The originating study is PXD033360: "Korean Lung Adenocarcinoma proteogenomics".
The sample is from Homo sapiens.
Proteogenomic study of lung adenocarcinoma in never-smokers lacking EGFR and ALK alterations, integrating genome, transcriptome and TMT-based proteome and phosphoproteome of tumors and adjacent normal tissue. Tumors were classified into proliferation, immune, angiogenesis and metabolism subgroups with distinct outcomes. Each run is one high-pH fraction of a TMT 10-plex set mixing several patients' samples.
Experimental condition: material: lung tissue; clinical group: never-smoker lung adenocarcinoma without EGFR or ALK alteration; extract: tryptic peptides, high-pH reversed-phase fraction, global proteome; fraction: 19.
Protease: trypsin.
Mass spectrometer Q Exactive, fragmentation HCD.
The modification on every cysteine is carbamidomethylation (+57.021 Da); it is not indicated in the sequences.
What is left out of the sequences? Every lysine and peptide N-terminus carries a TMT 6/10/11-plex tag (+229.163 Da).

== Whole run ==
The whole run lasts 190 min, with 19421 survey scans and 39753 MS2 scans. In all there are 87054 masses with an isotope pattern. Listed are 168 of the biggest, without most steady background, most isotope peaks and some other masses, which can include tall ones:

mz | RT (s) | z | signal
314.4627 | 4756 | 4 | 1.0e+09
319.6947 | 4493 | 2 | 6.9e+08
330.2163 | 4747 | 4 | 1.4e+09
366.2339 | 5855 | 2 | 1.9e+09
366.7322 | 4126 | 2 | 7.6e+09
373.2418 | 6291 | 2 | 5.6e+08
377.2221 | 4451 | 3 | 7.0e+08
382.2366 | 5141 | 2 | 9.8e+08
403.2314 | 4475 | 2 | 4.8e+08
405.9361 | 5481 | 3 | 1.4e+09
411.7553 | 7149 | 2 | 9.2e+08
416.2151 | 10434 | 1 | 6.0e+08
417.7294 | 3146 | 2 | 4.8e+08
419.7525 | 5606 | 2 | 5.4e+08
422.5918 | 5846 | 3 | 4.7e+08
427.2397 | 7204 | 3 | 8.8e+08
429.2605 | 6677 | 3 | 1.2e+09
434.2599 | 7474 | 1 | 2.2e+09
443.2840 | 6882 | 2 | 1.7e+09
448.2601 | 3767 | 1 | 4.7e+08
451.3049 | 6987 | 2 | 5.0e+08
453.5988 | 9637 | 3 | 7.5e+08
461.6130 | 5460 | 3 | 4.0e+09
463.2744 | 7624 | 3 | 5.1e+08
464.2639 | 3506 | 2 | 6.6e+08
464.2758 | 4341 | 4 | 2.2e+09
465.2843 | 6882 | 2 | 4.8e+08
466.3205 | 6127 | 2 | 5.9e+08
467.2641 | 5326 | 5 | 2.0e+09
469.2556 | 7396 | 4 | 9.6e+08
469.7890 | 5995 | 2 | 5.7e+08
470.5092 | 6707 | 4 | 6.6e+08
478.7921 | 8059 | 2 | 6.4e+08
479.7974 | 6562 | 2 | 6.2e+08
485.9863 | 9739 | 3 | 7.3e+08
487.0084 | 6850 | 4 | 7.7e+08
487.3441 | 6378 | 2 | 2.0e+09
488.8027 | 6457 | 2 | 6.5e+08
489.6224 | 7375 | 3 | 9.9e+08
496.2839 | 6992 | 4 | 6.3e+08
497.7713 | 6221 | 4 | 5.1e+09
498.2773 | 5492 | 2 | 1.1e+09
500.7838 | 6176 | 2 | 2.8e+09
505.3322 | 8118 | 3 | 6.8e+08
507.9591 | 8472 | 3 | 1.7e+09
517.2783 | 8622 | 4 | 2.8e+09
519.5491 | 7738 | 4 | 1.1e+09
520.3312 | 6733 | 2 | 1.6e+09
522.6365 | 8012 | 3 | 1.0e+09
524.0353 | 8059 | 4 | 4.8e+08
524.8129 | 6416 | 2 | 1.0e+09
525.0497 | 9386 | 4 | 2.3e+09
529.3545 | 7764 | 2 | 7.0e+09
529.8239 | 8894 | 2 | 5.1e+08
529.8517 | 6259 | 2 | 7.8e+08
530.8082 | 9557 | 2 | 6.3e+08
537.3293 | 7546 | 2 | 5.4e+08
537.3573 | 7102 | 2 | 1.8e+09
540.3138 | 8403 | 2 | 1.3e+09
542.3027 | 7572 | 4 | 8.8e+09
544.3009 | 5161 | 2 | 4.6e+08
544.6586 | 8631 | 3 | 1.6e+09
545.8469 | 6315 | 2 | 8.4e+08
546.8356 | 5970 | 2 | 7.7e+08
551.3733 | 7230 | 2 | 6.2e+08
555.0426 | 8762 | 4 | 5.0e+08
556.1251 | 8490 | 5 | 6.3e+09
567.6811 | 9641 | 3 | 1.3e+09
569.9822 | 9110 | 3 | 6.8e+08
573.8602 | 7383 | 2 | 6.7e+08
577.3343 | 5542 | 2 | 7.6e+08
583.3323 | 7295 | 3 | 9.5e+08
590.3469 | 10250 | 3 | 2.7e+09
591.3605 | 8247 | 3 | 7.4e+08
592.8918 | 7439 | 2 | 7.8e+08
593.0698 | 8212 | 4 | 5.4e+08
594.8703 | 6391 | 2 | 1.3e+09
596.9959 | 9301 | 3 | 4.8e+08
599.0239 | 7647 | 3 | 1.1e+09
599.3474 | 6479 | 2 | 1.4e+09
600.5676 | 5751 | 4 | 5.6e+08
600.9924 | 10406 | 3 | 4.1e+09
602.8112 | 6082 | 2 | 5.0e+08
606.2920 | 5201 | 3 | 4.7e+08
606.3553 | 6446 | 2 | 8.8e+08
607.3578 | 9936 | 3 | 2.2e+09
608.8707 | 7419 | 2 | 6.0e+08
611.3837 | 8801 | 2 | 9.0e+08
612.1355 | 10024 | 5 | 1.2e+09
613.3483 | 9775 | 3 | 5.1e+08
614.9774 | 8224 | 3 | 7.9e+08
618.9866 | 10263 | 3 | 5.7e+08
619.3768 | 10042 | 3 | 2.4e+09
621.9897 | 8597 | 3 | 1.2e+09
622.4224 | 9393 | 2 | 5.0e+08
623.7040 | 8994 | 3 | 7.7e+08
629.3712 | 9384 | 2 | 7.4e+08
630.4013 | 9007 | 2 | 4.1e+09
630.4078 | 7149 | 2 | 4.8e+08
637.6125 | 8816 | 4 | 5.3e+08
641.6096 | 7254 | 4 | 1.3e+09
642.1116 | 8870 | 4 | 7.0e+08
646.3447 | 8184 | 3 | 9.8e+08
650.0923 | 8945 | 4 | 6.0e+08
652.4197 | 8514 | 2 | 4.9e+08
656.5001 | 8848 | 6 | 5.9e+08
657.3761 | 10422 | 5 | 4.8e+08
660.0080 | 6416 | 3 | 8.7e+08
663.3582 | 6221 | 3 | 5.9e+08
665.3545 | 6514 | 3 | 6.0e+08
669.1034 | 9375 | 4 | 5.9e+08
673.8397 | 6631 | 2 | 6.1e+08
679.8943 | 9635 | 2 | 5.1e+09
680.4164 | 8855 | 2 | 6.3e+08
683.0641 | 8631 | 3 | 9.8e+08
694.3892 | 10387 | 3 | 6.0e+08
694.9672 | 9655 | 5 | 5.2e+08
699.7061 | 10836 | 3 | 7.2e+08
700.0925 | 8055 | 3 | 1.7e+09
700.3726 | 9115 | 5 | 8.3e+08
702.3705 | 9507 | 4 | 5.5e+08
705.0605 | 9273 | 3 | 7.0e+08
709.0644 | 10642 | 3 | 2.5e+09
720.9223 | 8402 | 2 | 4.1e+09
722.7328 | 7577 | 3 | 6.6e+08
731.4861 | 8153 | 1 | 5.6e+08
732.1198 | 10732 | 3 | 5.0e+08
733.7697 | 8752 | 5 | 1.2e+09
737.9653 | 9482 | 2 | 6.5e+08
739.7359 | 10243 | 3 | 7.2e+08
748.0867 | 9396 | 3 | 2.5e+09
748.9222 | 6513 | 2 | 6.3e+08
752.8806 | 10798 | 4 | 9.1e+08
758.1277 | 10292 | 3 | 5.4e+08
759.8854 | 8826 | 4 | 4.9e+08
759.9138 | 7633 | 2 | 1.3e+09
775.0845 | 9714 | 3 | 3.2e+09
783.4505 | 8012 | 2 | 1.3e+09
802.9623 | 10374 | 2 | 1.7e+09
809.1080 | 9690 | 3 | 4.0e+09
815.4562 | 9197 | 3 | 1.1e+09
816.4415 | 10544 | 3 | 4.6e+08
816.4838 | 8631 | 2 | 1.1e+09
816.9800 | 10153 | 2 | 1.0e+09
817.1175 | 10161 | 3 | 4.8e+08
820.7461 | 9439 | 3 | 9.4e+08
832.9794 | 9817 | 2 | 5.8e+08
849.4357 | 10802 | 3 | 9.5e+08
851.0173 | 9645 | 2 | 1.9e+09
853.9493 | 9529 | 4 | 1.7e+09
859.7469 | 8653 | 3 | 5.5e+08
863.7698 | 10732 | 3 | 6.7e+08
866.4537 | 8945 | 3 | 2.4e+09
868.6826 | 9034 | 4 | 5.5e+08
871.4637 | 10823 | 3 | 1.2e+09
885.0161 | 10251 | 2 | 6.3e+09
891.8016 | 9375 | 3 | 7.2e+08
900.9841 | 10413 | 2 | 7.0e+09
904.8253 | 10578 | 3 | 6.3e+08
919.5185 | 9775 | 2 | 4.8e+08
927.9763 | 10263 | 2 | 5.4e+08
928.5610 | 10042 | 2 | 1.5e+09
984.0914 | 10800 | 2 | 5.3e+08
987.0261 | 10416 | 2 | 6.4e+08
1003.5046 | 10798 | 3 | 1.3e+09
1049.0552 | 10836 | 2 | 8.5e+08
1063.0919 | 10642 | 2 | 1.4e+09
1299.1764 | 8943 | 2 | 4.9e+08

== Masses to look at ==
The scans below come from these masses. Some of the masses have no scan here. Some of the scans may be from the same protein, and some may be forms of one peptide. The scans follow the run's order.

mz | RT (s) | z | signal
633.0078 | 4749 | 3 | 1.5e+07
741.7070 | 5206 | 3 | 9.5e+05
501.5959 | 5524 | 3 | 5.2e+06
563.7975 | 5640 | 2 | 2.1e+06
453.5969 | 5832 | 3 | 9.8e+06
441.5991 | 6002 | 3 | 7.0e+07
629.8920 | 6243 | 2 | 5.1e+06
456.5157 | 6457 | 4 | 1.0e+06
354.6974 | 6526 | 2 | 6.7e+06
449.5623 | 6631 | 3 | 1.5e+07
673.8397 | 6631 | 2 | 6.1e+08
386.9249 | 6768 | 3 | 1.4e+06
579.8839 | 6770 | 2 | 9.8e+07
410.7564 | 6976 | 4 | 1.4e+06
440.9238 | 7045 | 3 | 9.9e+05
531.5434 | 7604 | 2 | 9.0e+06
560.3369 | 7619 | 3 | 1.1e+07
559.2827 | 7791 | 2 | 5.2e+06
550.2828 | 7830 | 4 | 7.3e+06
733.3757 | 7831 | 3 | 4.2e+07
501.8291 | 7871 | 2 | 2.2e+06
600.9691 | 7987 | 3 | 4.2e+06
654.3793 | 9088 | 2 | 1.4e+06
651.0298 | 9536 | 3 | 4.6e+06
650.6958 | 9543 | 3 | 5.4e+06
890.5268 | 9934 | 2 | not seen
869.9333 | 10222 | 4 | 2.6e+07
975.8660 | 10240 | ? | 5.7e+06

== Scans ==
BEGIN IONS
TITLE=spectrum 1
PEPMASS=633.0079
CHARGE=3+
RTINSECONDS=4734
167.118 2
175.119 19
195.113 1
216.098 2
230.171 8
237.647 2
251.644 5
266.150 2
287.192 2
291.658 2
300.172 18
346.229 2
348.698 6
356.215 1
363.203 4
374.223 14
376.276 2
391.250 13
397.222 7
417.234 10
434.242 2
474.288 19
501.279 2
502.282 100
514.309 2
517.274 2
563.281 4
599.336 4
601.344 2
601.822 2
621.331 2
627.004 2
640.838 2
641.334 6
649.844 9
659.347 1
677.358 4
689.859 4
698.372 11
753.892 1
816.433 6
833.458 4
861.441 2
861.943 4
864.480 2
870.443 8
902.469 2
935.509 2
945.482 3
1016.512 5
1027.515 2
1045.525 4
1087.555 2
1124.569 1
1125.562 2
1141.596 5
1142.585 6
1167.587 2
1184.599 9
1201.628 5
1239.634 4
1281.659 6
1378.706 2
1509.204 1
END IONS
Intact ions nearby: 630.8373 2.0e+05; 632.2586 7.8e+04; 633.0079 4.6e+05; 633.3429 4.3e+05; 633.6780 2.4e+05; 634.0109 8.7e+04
Best hit: GSQPPPAAESQSSLRR
Confidence: very high, 99%
Runners-up: n/a
Fragment matches:
m/z 175.119: y1
m/z 833.458: y7
m/z 417.234: y7++
m/z 517.274: y9++
m/z 1201.628: y11
m/z 649.844: y12++
m/z 698.372: y13++
m/z 287.192: b1
m/z 374.223: b2
m/z 502.282: b3
m/z 599.336: b4
m/z 864.480: b7
m/z 935.509: b8
m/z 514.309: y4-NH3
m/z 601.344: y5-NH3
m/z 816.433: y7-NH3
m/z 945.482: y8-NH3
m/z 1016.512: y9-NH3
m/z 1087.555: y10-NH3
m/z 1184.599: y11-NH3
m/z 1281.659: y12-NH3
m/z 640.838: y12-H2O++
m/z 641.334: y12-NH3++
m/z 1378.706: y13-NH3
m/z 689.859: y13-NH3++
m/z 753.892: y14-NH3++
m/z 356.215: b2-H2O
m/z 346.229: a2
m/z 474.288: a3
m/z 627.004: parent-H2O+++
m/z 167.118: int. PP-CO
m/z 195.113: int. PP
m/z 216.098: int. SQ
m/z 266.150: int. PPA
m/z 363.203: int. PPPA
m/z 434.242: int. PPPAA
m/z 563.281: int. PPPAAE
m/z 230.171: whole tag

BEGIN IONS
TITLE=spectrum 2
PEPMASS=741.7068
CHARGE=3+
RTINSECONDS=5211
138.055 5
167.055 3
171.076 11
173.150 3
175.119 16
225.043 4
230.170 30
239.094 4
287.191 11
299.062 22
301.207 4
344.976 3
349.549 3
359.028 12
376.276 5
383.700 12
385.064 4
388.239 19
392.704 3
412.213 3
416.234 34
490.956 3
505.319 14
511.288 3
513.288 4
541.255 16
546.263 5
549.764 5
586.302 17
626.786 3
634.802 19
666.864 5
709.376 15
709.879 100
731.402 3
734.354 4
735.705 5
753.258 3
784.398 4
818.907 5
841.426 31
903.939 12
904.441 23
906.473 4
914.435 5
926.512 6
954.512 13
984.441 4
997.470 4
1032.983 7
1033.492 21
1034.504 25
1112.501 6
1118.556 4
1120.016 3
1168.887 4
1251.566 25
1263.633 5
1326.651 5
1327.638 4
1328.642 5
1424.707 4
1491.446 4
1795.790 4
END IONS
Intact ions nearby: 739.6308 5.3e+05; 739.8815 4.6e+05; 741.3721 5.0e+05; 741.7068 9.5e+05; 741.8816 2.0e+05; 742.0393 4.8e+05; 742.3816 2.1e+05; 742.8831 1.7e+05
Best hit: no peptide assigned

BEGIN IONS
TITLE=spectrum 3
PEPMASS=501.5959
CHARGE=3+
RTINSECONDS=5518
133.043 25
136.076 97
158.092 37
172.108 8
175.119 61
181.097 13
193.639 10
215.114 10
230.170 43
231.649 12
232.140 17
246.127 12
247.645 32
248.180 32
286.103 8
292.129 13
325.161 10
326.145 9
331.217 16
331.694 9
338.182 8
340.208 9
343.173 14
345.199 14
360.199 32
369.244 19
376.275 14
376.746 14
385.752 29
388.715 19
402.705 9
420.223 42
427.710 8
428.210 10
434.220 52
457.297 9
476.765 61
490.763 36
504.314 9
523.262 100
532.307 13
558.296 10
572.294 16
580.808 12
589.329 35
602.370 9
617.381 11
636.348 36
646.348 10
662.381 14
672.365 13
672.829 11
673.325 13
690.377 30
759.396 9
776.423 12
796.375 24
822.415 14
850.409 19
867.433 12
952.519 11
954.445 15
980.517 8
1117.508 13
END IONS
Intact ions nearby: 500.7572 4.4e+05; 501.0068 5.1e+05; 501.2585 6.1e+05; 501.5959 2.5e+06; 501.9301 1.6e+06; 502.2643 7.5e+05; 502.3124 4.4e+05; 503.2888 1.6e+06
Best hit: RYGTCIYQGR
Confidence: very high, 99%
Runners-up: n/a
Fragment matches:
m/z 175.119: y1
m/z 232.140: y2
m/z 360.199: y3
m/z 523.262: y4
m/z 636.348: y5
m/z 796.375: y6
m/z 954.445: y8
m/z 1117.508: y9
m/z 193.639: b1++
m/z 867.433: b5
m/z 434.220: b5++
m/z 980.517: b6
m/z 490.763: b6++
m/z 572.294: b7++
m/z 158.092: y1-NH3
m/z 215.114: y2-NH3
m/z 343.173: y3-NH3
m/z 532.307: b2-NH3
m/z 589.329: b3-NH3
m/z 690.377: b4-NH3
m/z 345.199: b4-H2O++
m/z 850.409: b5-NH3
m/z 952.519: a6
m/z 292.129: int. YQ
m/z 133.043: C(cam) immonium
m/z 136.076: Y immonium
m/z 230.170: whole tag

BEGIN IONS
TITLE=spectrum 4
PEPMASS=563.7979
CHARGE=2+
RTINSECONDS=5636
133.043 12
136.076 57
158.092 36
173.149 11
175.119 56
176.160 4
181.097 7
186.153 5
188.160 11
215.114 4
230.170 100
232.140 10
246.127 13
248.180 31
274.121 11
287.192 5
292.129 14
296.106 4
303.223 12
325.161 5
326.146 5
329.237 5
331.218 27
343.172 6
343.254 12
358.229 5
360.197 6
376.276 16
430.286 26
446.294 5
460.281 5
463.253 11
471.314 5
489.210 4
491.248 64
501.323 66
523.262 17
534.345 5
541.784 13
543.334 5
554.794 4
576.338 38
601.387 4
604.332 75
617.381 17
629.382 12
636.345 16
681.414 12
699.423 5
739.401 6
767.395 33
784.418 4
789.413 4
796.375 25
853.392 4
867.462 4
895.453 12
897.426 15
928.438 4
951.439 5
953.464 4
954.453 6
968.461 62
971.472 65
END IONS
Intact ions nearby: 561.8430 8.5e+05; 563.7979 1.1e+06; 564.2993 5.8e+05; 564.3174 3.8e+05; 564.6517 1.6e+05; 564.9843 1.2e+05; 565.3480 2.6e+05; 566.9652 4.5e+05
Against scan 3, the neutral mass is about 376.18 Da lighter. Shared peaks include that scan's y1, y2, y3, y4, y5 and y6. Moved by the same mass: scan 3's b5 to 491.248 (b2 here), b6 to 604.332 (b3 here).
Best hit: TCIYQGR
Confidence: very high, 99%
Runners-up: n/a
Fragment matches:
m/z 175.119: y1
m/z 232.140: y2
m/z 360.197: y3
m/z 523.262: y4
m/z 636.345: y5
m/z 796.375: y6
m/z 331.218: b1
m/z 491.248: b2
m/z 604.332: b3
m/z 767.395: b4
m/z 895.453: b5
m/z 158.092: y1-NH3
m/z 215.114: y2-NH3
m/z 343.172: y3-NH3
m/z 303.223: a1
m/z 463.253: a2
m/z 576.338: a3
m/z 739.401: a4
m/z 867.462: a5
m/z 554.794: parent-H2O++
m/z 246.127: int. CI-CO
m/z 274.121: int. CI
m/z 292.129: int. YQ
m/z 133.043: C(cam) immonium
m/z 136.076: Y immonium
m/z 230.170: whole tag

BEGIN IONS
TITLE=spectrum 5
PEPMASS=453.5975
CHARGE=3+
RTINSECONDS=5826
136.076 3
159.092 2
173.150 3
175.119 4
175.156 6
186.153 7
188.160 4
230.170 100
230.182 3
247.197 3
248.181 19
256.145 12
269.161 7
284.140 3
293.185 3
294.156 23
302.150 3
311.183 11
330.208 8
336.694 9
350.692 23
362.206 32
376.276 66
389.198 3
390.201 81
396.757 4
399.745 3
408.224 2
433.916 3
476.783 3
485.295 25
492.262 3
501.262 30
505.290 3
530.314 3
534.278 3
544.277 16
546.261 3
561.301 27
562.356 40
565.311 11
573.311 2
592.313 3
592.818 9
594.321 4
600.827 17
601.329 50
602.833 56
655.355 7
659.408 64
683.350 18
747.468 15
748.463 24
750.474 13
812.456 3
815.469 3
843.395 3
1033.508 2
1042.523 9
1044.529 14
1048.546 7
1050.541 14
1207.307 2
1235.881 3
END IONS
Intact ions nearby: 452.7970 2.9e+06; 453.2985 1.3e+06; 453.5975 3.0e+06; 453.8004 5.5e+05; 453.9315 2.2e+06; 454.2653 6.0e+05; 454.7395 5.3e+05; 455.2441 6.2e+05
Best hit: CPGRPWK
Confidence: high, 95%
Runners-up: n/a
Fragment matches:
m/z 376.276: y1
m/z 562.356: y2
m/z 659.408: y3
m/z 330.208: y3++
m/z 485.295: y6++
m/z 390.201: b1
m/z 544.277: b3
m/z 350.692: b4++
m/z 492.262: b6++
m/z 399.745: y4-NH3++
m/z 476.783: y6-NH3++
m/z 683.350: b4-NH3
m/z 362.206: a1
m/z 311.183: int. PGR
m/z 159.092: W immonium
m/z 230.170: whole tag

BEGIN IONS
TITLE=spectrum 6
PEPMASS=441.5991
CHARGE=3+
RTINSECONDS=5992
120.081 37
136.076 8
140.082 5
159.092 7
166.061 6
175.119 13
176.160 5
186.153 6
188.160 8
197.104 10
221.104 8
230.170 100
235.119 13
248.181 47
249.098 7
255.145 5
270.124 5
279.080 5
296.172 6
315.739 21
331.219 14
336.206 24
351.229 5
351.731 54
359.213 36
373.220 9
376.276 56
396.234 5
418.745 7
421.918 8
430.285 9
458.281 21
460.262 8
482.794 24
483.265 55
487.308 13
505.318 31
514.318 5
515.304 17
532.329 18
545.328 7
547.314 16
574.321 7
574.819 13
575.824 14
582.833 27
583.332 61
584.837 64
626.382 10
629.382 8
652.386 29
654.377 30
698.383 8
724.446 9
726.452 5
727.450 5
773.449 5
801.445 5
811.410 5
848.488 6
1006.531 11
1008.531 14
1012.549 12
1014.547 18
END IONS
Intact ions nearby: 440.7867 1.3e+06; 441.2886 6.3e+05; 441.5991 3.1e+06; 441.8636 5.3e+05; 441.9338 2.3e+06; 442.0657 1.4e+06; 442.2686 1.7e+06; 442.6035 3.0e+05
Best hit: EVGRFEK
Confidence: very high, 99%
Runners-up: n/a
Fragment matches:
m/z 376.276: y1
m/z 505.318: y2
m/z 652.386: y3
m/z 482.794: y6++
m/z 359.213: b1
m/z 458.281: b2
m/z 515.304: b3
m/z 336.206: b4++
m/z 396.234: y4-NH3++
m/z 848.488: y5-NH3
m/z 654.377: b4-NH3
m/z 801.445: b5-NH3
m/z 331.219: a1
m/z 430.285: a2
m/z 487.308: a3
m/z 120.081: F immonium
m/z 230.170: whole tag

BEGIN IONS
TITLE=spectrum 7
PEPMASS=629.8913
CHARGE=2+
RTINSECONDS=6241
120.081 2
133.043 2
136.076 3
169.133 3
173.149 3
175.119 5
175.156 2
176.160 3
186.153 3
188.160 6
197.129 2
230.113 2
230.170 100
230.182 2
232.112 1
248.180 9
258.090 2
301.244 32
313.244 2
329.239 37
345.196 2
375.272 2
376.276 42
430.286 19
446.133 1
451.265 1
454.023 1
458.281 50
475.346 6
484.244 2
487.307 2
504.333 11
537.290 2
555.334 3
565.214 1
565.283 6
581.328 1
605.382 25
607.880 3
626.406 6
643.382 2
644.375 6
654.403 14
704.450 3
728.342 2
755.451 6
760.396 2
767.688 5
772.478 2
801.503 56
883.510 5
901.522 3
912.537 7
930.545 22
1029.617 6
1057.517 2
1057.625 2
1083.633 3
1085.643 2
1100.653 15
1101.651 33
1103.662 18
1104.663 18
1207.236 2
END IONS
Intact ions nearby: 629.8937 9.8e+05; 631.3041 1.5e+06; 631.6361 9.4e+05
Best hit: VEPVTQK
Confidence: very high, 99%
Runners-up: n/a
Fragment matches:
m/z 376.276: y1
m/z 504.333: y2
m/z 605.382: y3
m/z 704.450: y4
m/z 801.503: y5
m/z 930.545: y6
m/z 329.239: b1
m/z 458.281: b2
m/z 555.334: b3
m/z 654.403: b4
m/z 755.451: b5
m/z 883.510: b6
m/z 487.307: y2-NH3
m/z 912.537: y6-H2O
m/z 301.244: a1
m/z 430.286: a2
m/z 626.406: a4
m/z 169.133: int. PV-CO
m/z 197.129: int. PV
m/z 230.113: int. TQ
m/z 230.170: whole tag

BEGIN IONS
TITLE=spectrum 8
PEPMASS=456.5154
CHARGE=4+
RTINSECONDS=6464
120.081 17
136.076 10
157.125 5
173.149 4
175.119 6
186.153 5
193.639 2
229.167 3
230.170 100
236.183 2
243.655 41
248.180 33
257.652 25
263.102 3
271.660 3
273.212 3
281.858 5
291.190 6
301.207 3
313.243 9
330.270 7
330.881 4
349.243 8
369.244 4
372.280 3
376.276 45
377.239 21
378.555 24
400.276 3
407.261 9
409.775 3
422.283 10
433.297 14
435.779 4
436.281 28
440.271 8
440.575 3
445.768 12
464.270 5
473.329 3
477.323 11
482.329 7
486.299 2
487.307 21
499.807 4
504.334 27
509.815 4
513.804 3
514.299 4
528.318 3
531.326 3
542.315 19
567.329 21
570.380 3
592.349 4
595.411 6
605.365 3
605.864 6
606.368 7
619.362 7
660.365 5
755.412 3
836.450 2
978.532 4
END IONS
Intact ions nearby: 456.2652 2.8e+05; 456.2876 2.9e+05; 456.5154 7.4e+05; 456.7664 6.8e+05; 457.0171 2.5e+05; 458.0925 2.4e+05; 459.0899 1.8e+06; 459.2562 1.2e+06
Best hit: FHKFDADQK
Confidence: very high, 99%
Runners-up: n/a
Fragment matches:
m/z 376.276: y1
m/z 504.334: y2
m/z 619.362: y3
m/z 377.239: b1
m/z 514.299: b2
m/z 257.652: b2++
m/z 436.281: b3++
m/z 291.190: b3+++
m/z 509.815: b4++
m/z 567.329: b5++
m/z 378.555: b5+++
m/z 660.365: b7++
m/z 440.575: b7+++
m/z 487.307: y2-NH3
m/z 349.243: a1
m/z 486.299: a2
m/z 120.081: F immonium
m/z 230.170: whole tag

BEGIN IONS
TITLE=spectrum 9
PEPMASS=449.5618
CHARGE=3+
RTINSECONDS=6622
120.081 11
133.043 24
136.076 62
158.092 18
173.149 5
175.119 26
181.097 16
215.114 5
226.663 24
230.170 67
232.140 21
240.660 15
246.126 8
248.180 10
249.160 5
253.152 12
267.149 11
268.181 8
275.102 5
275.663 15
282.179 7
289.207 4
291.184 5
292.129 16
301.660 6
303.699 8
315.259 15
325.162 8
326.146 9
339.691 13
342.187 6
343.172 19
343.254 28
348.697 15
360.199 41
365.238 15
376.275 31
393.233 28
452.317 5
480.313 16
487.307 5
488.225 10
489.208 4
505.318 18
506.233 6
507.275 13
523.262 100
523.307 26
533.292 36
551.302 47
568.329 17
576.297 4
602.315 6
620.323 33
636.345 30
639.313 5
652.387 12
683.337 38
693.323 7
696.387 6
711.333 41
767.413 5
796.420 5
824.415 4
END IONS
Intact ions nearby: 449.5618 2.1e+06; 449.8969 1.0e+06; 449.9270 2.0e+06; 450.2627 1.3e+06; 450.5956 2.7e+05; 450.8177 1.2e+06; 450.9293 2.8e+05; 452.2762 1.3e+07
Compared with scan 3, the neutral mass is about 156.10 Da lighter. Recurring here: that scan's y1, y2, y3, y4 and y5. Moved by the same mass: scan 3's b5 to 711.333 (b4 here), b6 to 824.415 (b5 here).
Best hit: YGTCIYQGR
Confidence: very high, 99%
Runners-up: n/a
Fragment matches:
m/z 175.119: y1
m/z 232.140: y2
m/z 360.199: y3
m/z 523.262: y4
m/z 636.345: y5
m/z 393.233: b1
m/z 551.302: b3
m/z 711.333: b4
m/z 824.415: b5
m/z 158.092: y1-NH3
m/z 215.114: y2-NH3
m/z 342.187: y3-H2O
m/z 343.172: y3-NH3
m/z 506.233: y4-NH3
m/z 533.292: b3-H2O
m/z 693.323: b4-H2O
m/z 365.238: a1
m/z 523.307: a3
m/z 683.337: a4
m/z 796.420: a5
m/z 292.129: int. YQ
m/z 133.043: C(cam) immonium
m/z 136.076: Y immonium
m/z 230.170: whole tag

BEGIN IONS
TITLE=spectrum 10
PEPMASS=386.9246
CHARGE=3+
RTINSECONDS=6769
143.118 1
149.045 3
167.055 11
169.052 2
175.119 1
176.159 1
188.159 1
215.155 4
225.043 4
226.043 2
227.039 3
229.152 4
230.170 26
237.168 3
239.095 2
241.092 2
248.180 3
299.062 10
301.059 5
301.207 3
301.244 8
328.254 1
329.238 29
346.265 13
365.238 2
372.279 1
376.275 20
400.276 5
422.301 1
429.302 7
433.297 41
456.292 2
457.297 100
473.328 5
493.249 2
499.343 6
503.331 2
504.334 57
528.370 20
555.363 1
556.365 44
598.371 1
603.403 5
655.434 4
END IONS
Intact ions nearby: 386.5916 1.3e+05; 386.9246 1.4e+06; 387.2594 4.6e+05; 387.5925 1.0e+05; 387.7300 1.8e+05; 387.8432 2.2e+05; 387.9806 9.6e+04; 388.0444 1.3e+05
Best hit: VQVVAGK
Confidence: very high, 99%
Runners-up: n/a
Fragment matches:
m/z 376.275: y1
m/z 433.297: y2
m/z 504.334: y3
m/z 603.403: y4
m/z 329.238: b1
m/z 457.297: b2
m/z 556.365: b3
m/z 655.434: b4
m/z 301.244: a1
m/z 429.302: a2
m/z 528.370: a3
m/z 230.170: whole tag

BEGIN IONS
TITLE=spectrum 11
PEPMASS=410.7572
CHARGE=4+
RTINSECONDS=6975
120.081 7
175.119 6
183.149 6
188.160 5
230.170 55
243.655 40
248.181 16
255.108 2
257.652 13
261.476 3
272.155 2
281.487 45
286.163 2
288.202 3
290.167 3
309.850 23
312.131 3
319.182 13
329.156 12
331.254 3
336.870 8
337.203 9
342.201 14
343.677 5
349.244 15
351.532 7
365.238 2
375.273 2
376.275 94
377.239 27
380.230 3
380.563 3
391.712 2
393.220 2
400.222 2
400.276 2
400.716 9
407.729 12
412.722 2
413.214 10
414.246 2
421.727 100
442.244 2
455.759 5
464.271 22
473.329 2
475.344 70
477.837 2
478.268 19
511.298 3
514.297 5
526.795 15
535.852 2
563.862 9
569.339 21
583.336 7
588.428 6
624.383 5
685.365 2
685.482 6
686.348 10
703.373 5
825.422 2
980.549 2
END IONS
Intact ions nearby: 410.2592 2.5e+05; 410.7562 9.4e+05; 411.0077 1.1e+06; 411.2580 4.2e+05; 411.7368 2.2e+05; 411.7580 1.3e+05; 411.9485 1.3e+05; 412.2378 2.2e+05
Best hit: FHGDRIPIVK
Confidence: very high, 99%
Runners-up: n/a
Fragment matches:
m/z 376.275: y1
m/z 475.344: y2
m/z 588.428: y3
m/z 685.482: y4
m/z 477.837: y6++
m/z 563.862: y8++
m/z 377.239: b1
m/z 514.297: b2
m/z 257.652: b2++
m/z 286.163: b3++
m/z 686.348: b4
m/z 343.677: b4++
m/z 421.727: b5++
m/z 281.487: b5+++
m/z 478.268: b6++
m/z 319.182: b6+++
m/z 526.795: b7++
m/z 351.532: b7+++
m/z 583.336: b8++
m/z 825.422: b5-NH3
m/z 412.722: b5-H2O++
m/z 413.214: b5-NH3++
m/z 349.244: a1
m/z 329.156: int. GDR
m/z 442.244: int. GDRI
m/z 120.081: F immonium
m/z 230.170: whole tag

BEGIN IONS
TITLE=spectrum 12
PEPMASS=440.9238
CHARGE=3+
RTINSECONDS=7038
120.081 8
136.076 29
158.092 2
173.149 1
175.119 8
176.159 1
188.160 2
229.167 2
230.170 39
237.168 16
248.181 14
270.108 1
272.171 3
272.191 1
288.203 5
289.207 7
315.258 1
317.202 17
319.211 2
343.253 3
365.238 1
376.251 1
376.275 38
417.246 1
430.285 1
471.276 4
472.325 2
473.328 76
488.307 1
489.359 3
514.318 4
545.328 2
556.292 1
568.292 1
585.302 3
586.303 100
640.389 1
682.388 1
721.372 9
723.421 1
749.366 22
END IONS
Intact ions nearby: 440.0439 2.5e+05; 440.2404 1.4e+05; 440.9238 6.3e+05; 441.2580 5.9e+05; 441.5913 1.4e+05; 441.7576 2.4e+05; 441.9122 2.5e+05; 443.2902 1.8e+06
Best hit: SPGDYVPK
Confidence: very high, 98%
Runners-up: n/a
Fragment matches:
m/z 376.275: y1
m/z 473.328: y2
m/z 237.168: y2++
m/z 317.202: b1
m/z 471.276: b3
m/z 586.303: b4
m/z 749.366: b5
m/z 568.292: b4-H2O
m/z 289.207: a1
m/z 721.372: a5
m/z 270.108: int. PGD
m/z 136.076: Y immonium
m/z 230.170: whole tag

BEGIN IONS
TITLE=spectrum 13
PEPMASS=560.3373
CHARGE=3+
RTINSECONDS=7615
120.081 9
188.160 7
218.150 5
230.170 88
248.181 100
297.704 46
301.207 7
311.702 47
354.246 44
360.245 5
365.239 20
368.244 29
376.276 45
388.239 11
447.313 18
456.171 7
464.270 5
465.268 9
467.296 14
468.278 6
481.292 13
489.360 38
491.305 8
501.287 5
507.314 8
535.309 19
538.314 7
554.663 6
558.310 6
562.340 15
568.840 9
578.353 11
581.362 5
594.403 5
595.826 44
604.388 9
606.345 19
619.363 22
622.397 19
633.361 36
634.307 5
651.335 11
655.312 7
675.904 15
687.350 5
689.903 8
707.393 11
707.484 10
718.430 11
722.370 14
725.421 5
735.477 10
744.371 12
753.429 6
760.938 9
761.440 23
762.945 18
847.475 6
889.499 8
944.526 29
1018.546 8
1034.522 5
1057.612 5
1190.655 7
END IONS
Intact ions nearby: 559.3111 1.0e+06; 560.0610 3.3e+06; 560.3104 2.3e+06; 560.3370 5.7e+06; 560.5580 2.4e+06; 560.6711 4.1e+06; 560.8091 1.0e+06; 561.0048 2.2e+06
Best hit: TKGSENN[Deamidated]LK
Confidence: very high, 98%
Runners-up: n/a
Fragment matches:
m/z 376.276: y1
m/z 489.360: y2
m/z 604.388: y3
m/z 718.430: y4
m/z 847.475: y5
m/z 481.292: b5++
m/z 538.314: b6++
m/z 1190.655: b7
m/z 595.826: b7++
m/z 1057.612: b6-H2O
m/z 554.663: parent-NH3+++
m/z 230.170: whole tag

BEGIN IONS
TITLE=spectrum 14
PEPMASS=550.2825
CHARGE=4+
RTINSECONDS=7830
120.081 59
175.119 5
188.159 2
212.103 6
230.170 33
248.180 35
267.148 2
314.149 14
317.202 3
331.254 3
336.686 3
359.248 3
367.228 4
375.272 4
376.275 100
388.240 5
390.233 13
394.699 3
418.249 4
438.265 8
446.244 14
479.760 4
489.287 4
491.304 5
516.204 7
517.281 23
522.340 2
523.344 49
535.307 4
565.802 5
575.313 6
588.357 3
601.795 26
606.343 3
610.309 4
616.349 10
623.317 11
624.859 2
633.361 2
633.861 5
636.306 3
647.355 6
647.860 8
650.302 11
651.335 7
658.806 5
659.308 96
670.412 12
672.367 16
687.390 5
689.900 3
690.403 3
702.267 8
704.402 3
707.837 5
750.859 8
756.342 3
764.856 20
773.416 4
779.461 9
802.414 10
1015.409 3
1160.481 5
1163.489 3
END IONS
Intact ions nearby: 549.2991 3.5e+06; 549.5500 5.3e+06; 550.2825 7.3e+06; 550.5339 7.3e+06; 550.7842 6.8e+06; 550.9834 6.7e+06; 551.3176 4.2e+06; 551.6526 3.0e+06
Best hit: SEAVADREDDPNFFK
Confidence: very high, 99%
Runners-up: n/a
Fragment matches:
m/z 376.275: y1
m/z 523.344: y2
m/z 670.412: y3
m/z 317.202: b1
m/z 446.244: b2
m/z 517.281: b3
m/z 616.349: b4
m/z 687.390: b5
m/z 802.414: b6
m/z 479.760: b7++
m/z 601.795: b9++
m/z 659.308: b10++
m/z 707.837: b11++
m/z 764.856: b12++
m/z 359.248: y1-NH3
m/z 650.302: b10-H2O++
m/z 756.342: b12-NH3++
m/z 418.249: a2
m/z 489.287: a3
m/z 588.357: a4
m/z 212.103: int. PN
m/z 516.204: int. DRED
m/z 120.081: F immonium
m/z 230.170: whole tag

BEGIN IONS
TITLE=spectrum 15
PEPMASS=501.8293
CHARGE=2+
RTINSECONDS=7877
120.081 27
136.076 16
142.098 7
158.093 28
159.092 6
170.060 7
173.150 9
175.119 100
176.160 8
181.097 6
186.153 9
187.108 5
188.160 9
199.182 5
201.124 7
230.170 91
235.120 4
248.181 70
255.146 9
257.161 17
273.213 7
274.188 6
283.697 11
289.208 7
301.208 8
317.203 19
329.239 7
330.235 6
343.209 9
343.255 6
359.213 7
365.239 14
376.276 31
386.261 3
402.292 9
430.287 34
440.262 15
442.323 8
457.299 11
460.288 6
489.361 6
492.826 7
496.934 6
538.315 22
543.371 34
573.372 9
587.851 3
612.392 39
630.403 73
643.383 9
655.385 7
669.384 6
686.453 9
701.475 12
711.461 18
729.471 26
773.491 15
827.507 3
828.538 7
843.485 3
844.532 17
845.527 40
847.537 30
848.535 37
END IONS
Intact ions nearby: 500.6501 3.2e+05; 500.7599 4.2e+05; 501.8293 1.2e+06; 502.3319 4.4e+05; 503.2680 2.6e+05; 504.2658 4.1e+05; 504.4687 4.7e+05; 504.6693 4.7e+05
Best hit: SLISVVR
Confidence: very high, 99%
Runners-up: n/a
Fragment matches:
m/z 175.119: y1
m/z 274.188: y2
m/z 460.288: y4
m/z 573.372: y5
m/z 686.453: y6
m/z 317.203: b1
m/z 430.287: b2
m/z 543.371: b3
m/z 630.403: b4
m/z 729.471: b5
m/z 828.538: b6
m/z 158.093: y1-NH3
m/z 257.161: y2-NH3
m/z 612.392: b4-H2O
m/z 711.461: b5-H2O
m/z 289.208: a1
m/z 402.292: a2
m/z 701.475: a5
m/z 492.826: parent-H2O++
m/z 187.108: int. SV
m/z 201.124: int. IS
m/z 230.170: whole tag

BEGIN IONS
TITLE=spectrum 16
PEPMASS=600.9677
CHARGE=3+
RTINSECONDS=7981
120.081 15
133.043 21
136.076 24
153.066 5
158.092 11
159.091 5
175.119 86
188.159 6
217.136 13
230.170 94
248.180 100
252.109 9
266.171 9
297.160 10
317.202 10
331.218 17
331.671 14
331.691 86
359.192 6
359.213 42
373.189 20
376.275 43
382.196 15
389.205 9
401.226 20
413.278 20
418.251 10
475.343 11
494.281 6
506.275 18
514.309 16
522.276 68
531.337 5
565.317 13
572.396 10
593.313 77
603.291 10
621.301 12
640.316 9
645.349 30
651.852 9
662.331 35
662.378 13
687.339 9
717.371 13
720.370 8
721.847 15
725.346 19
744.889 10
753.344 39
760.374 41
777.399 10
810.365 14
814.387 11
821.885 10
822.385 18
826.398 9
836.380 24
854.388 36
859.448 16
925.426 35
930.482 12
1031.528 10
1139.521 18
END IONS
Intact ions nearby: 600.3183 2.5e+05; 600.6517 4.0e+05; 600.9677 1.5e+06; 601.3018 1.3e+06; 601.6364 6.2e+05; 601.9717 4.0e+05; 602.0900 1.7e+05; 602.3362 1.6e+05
Best hit: EYACTAVDMISRR
Confidence: very high, 99%
Runners-up: n/a
Fragment matches:
m/z 175.119: y1
m/z 331.218: y2
m/z 418.251: y3
m/z 531.337: y4
m/z 266.171: y4++
m/z 662.378: y5
m/z 331.691: y5++
m/z 777.399: y6
m/z 389.205: y6++
m/z 640.316: y11++
m/z 721.847: y12++
m/z 359.213: b1
m/z 522.276: b2
m/z 593.313: b3
m/z 753.344: b4
m/z 854.388: b5
m/z 925.426: b6
m/z 1139.521: b8
m/z 158.092: y1-NH3
m/z 401.226: y3-NH3
m/z 514.309: y4-NH3
m/z 645.349: y5-NH3
m/z 760.374: y6-NH3
m/z 859.448: y7-NH3
m/z 930.482: y8-NH3
m/z 1031.528: y9-NH3
m/z 836.380: b5-H2O
m/z 494.281: a2
m/z 565.317: a3
m/z 725.346: a4
m/z 826.398: a5
m/z 133.043: C(cam) immonium
m/z 136.076: Y immonium
m/z 230.170: whole tag

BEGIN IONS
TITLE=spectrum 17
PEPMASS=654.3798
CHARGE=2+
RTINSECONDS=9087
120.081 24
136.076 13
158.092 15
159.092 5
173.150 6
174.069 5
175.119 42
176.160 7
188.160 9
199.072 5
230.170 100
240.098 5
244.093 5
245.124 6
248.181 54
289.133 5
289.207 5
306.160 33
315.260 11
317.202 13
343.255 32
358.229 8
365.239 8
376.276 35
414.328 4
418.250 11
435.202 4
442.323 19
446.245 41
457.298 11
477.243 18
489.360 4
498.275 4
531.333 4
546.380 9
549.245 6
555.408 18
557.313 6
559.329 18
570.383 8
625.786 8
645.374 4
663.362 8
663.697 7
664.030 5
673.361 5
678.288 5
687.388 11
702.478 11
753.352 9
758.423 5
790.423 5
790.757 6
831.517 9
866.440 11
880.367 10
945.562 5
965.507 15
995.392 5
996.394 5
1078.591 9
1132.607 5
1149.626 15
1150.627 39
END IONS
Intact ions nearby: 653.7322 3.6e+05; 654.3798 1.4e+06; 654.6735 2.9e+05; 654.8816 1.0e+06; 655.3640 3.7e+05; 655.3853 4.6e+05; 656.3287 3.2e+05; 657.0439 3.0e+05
Best hit: LVIFEGGTSR
Confidence: very high, 99%
Runners-up: n/a
Fragment matches:
m/z 175.119: y1
m/z 477.243: y5
m/z 753.352: y7
m/z 866.440: y8
m/z 965.507: y9
m/z 343.255: b1
m/z 442.323: b2
m/z 555.408: b3
m/z 702.478: b4
m/z 831.517: b5
m/z 945.562: b7
m/z 158.092: y1-NH3
m/z 245.124: y2-NH3
m/z 315.260: a1
m/z 414.328: a2
m/z 645.374: parent-H2O++
m/z 244.093: int. EGG
m/z 120.081: F immonium
m/z 230.170: whole tag

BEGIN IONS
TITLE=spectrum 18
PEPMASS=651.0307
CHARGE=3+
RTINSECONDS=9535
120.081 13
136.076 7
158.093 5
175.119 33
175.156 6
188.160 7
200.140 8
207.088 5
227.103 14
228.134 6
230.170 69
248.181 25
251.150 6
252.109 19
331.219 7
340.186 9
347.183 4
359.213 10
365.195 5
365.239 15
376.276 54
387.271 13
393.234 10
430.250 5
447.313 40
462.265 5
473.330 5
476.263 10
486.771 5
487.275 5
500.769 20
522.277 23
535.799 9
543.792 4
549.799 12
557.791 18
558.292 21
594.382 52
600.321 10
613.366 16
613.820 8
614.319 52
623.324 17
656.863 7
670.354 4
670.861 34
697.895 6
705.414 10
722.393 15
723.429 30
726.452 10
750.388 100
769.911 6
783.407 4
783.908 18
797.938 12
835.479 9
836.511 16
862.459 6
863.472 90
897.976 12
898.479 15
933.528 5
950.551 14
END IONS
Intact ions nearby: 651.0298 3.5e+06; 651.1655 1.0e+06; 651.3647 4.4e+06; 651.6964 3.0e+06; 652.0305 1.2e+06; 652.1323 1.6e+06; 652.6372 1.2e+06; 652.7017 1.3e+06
Best hit: YEEVLHNLEFAK as its M+1 isotope
Confidence: very high, 99%
Runners-up: n/a
Fragment matches:
m/z 376.276: y1
m/z 447.313: y2
m/z 594.382: y3
m/z 723.429: y4
m/z 836.511: y5
m/z 950.551: y6
m/z 393.234: b1
m/z 522.277: b2
m/z 750.388: b4
m/z 863.472: b5
m/z 500.769: b6++
m/z 557.791: b7++
m/z 705.414: y4-H2O
m/z 933.528: y6-NH3
m/z 535.799: y7-NH3++
m/z 365.239: a1
m/z 623.324: a3
m/z 722.393: a4
m/z 835.479: a5
m/z 200.140: int. NL-CO
m/z 228.134: int. NL
m/z 251.150: int. LH
m/z 252.109: int. HN
m/z 365.195: int. LHN
m/z 120.081: F immonium
m/z 136.076: Y immonium
m/z 230.170: whole tag
m/z 558.292: b7++ isotope

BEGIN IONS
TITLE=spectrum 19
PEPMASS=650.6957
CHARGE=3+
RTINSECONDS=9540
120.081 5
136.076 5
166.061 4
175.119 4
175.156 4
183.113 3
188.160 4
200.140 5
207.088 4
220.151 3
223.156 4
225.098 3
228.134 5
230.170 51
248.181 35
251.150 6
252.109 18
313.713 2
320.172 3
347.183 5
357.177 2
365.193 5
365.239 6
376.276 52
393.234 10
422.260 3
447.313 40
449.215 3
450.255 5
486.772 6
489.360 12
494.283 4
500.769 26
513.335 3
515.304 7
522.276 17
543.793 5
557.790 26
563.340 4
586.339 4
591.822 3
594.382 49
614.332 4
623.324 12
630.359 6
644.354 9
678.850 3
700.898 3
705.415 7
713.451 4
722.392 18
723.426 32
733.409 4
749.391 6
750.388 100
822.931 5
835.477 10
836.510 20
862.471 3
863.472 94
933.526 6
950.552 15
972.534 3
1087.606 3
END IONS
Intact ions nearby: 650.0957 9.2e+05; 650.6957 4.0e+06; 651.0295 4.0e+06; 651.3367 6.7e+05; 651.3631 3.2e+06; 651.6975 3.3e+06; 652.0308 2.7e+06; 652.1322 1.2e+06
Best hit: YEEVLHNLEFAK
Confidence: very high, 99%
Runners-up: n/a
Fragment matches:
m/z 376.276: y1
m/z 447.313: y2
m/z 594.382: y3
m/z 723.426: y4
m/z 836.510: y5
m/z 950.552: y6
m/z 1087.606: y7
m/z 393.234: b1
m/z 522.276: b2
m/z 750.388: b4
m/z 863.472: b5
m/z 500.769: b6++
m/z 557.790: b7++
m/z 614.332: b8++
m/z 678.850: b9++
m/z 705.415: y4-H2O
m/z 933.526: y6-NH3
m/z 365.239: a1
m/z 494.283: a2
m/z 623.324: a3
m/z 722.392: a4
m/z 835.477: a5
m/z 200.140: int. NL-CO
m/z 223.156: int. LH-CO
m/z 228.134: int. NL
m/z 251.150: int. LH
m/z 252.109: int. HN
m/z 357.177: int. NLE
m/z 365.193: int. LHN
m/z 120.081: F immonium
m/z 136.076: Y immonium
m/z 230.170: whole tag

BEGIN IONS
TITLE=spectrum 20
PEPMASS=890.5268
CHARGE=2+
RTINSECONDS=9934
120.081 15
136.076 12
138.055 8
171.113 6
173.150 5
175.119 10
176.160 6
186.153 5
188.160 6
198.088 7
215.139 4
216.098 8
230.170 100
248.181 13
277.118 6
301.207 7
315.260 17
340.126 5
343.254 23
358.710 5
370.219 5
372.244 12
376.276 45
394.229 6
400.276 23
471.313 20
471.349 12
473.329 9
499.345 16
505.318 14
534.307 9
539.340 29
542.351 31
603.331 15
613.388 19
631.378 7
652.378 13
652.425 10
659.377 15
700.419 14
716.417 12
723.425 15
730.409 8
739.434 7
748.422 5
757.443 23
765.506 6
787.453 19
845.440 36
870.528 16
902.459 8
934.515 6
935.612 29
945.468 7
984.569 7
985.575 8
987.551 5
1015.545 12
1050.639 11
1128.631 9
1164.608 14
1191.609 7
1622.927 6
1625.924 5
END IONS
Best hit: LGVCAN[Deamidated]GLLIYK
Confidence: very high, 99%
Runners-up: n/a
Fragment matches:
m/z 376.276: y1
m/z 539.340: y2
m/z 652.425: y3
m/z 765.506: y4
m/z 935.612: y6
m/z 1050.639: y7
m/z 343.254: b1
m/z 400.276: b2
m/z 499.345: b3
m/z 659.377: b4
m/z 730.409: b5
m/z 845.440: b6
m/z 902.459: b7
m/z 1015.545: b8
m/z 1128.631: b9
m/z 315.260: a1
m/z 471.349: a3
m/z 631.378: a4
m/z 987.551: a8
m/z 136.076: Y immonium
m/z 230.170: whole tag

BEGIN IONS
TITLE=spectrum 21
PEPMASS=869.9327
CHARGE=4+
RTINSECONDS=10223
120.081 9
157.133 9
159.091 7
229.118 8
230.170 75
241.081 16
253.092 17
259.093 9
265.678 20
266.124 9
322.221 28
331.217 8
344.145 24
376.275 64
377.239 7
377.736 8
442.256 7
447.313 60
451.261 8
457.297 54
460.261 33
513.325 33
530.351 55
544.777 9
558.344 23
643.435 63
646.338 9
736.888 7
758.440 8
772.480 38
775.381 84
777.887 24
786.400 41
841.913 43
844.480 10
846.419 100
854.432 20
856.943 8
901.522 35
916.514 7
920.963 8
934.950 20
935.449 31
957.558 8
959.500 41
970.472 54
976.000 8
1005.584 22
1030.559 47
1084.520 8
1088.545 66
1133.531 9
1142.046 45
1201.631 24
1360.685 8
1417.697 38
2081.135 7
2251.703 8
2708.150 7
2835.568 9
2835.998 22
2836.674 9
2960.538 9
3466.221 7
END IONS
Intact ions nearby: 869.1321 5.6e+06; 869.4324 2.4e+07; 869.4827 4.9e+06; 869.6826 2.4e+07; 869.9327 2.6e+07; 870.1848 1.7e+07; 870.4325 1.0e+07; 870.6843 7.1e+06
Best hit: TEWEALELTDHQWALDDVEEELM[Oxidation]AK as its M+1 isotope
Confidence: very high, 99%
Runners-up: n/a
Fragment matches:
m/z 376.275: y1
m/z 447.313: y2
m/z 331.217: b1
m/z 460.261: b2
m/z 646.338: b3
m/z 775.381: b4
m/z 846.419: b5
m/z 959.500: b6
m/z 1088.545: b7
m/z 1201.631: b8
m/z 1417.697: b10
m/z 777.887: b11++
m/z 841.913: b12++
m/z 934.950: b13++
m/z 970.472: b14++
m/z 1084.520: b16++
m/z 1142.046: b17++
m/z 530.351: y3-CH4SO
m/z 643.435: y4-CH4SO
m/z 772.480: y5-CH4SO
m/z 901.522: y6-CH4SO
m/z 1030.559: y7-CH4SO
m/z 1133.531: b17-NH3++
m/z 229.118: int. LD
m/z 241.081: int. EE-H2O
m/z 253.092: int. DH
m/z 259.093: int. EE
m/z 266.124: int. HQ
m/z 344.145: int. LDD
m/z 159.091: W immonium
m/z 230.170: whole tag
m/z 935.449: b13++ isotope

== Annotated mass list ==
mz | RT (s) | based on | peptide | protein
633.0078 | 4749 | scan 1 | GSQPPPAAESQSSLRR | EPB41L2
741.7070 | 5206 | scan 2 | unlabelled | -
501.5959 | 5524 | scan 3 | RYGTCIYQGR | DEFA3 (or a close relative)
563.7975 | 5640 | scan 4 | TCIYQGR | DEFA3 (or a close relative)
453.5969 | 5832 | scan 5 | CPGRPWK | KNG1
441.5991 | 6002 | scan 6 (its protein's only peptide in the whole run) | EVGRFEK | SNX2 (rests on one peptide)
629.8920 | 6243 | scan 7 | VEPVTQK | EPB41L2
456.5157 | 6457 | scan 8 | FHKFDADQK | GPD2
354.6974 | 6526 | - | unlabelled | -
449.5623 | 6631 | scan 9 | YGTCIYQGR | DEFA3 (or a close relative)
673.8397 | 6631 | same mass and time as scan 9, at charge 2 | YGTCIYQGR | DEFA3 (or a close relative)
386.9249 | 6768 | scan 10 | VQVVAGK | KNG1
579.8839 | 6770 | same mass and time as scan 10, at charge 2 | VQVVAGK | KNG1
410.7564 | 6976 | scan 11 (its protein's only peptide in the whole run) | FHGDRIPIVK | B3GLCT (rests on one peptide)
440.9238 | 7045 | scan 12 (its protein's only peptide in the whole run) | SPGDYVPK | PRXL2B (rests on one peptide)
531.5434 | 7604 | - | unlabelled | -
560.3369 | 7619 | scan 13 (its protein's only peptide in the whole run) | TKGSENN[Deamidated]LK | CEP350 (rests on one peptide)
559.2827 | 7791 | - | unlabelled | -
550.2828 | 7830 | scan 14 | SEAVADREDDPNFFK | GLUD1
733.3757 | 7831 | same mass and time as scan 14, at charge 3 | SEAVADREDDPNFFK | GLUD1
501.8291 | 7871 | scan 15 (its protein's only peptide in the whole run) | SLISVVR | IFNGR1 (rests on one peptide)
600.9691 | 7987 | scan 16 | EYACTAVDMISRR | GPD2
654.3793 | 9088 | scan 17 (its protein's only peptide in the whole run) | LVIFEGGTSR | AVIL (rests on one peptide)
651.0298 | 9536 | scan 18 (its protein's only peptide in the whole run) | YEEVLHNLEFAK as its M+1 isotope | CAPRIN2 (rests on one peptide)
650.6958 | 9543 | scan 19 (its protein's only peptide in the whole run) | YEEVLHNLEFAK | CAPRIN2 (rests on one peptide)
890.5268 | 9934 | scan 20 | LGVCAN[Deamidated]GLLIYK | EPB41L2
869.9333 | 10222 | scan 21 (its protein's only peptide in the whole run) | TEWEALELTDHQWALDDVEEELM[Oxidation]AK as its M+1 isotope | EMC3 (rests on one peptide)
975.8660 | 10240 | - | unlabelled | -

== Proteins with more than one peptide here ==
- Scans 1, 7 and 20: 3 peptides of Band 4.1-like protein 2 (EPB41L2, O43491). These scans cover residues 46-61, 421-432 and 726-732 of its 1005 residues.
- Scans 3, 4 and 9: 3 peptides of Neutrophil defensin 3 (DEFA3, P59666). These scans cover residues 79-88 of its 94 residues. Each could also come from a close relative.
- Scans 5 and 10: 2 peptides of Kininogen-1 (KNG1, P01042). These scans cover residues 309-315 and 614-620 of its 644 residues.
- Scans 8 and 16: 2 peptides of Glycerol-3-phosphate dehydrogenase, mitochondrial (GPD2, P43304). These scans cover residues 543-555 and 632-640 of its 727 residues.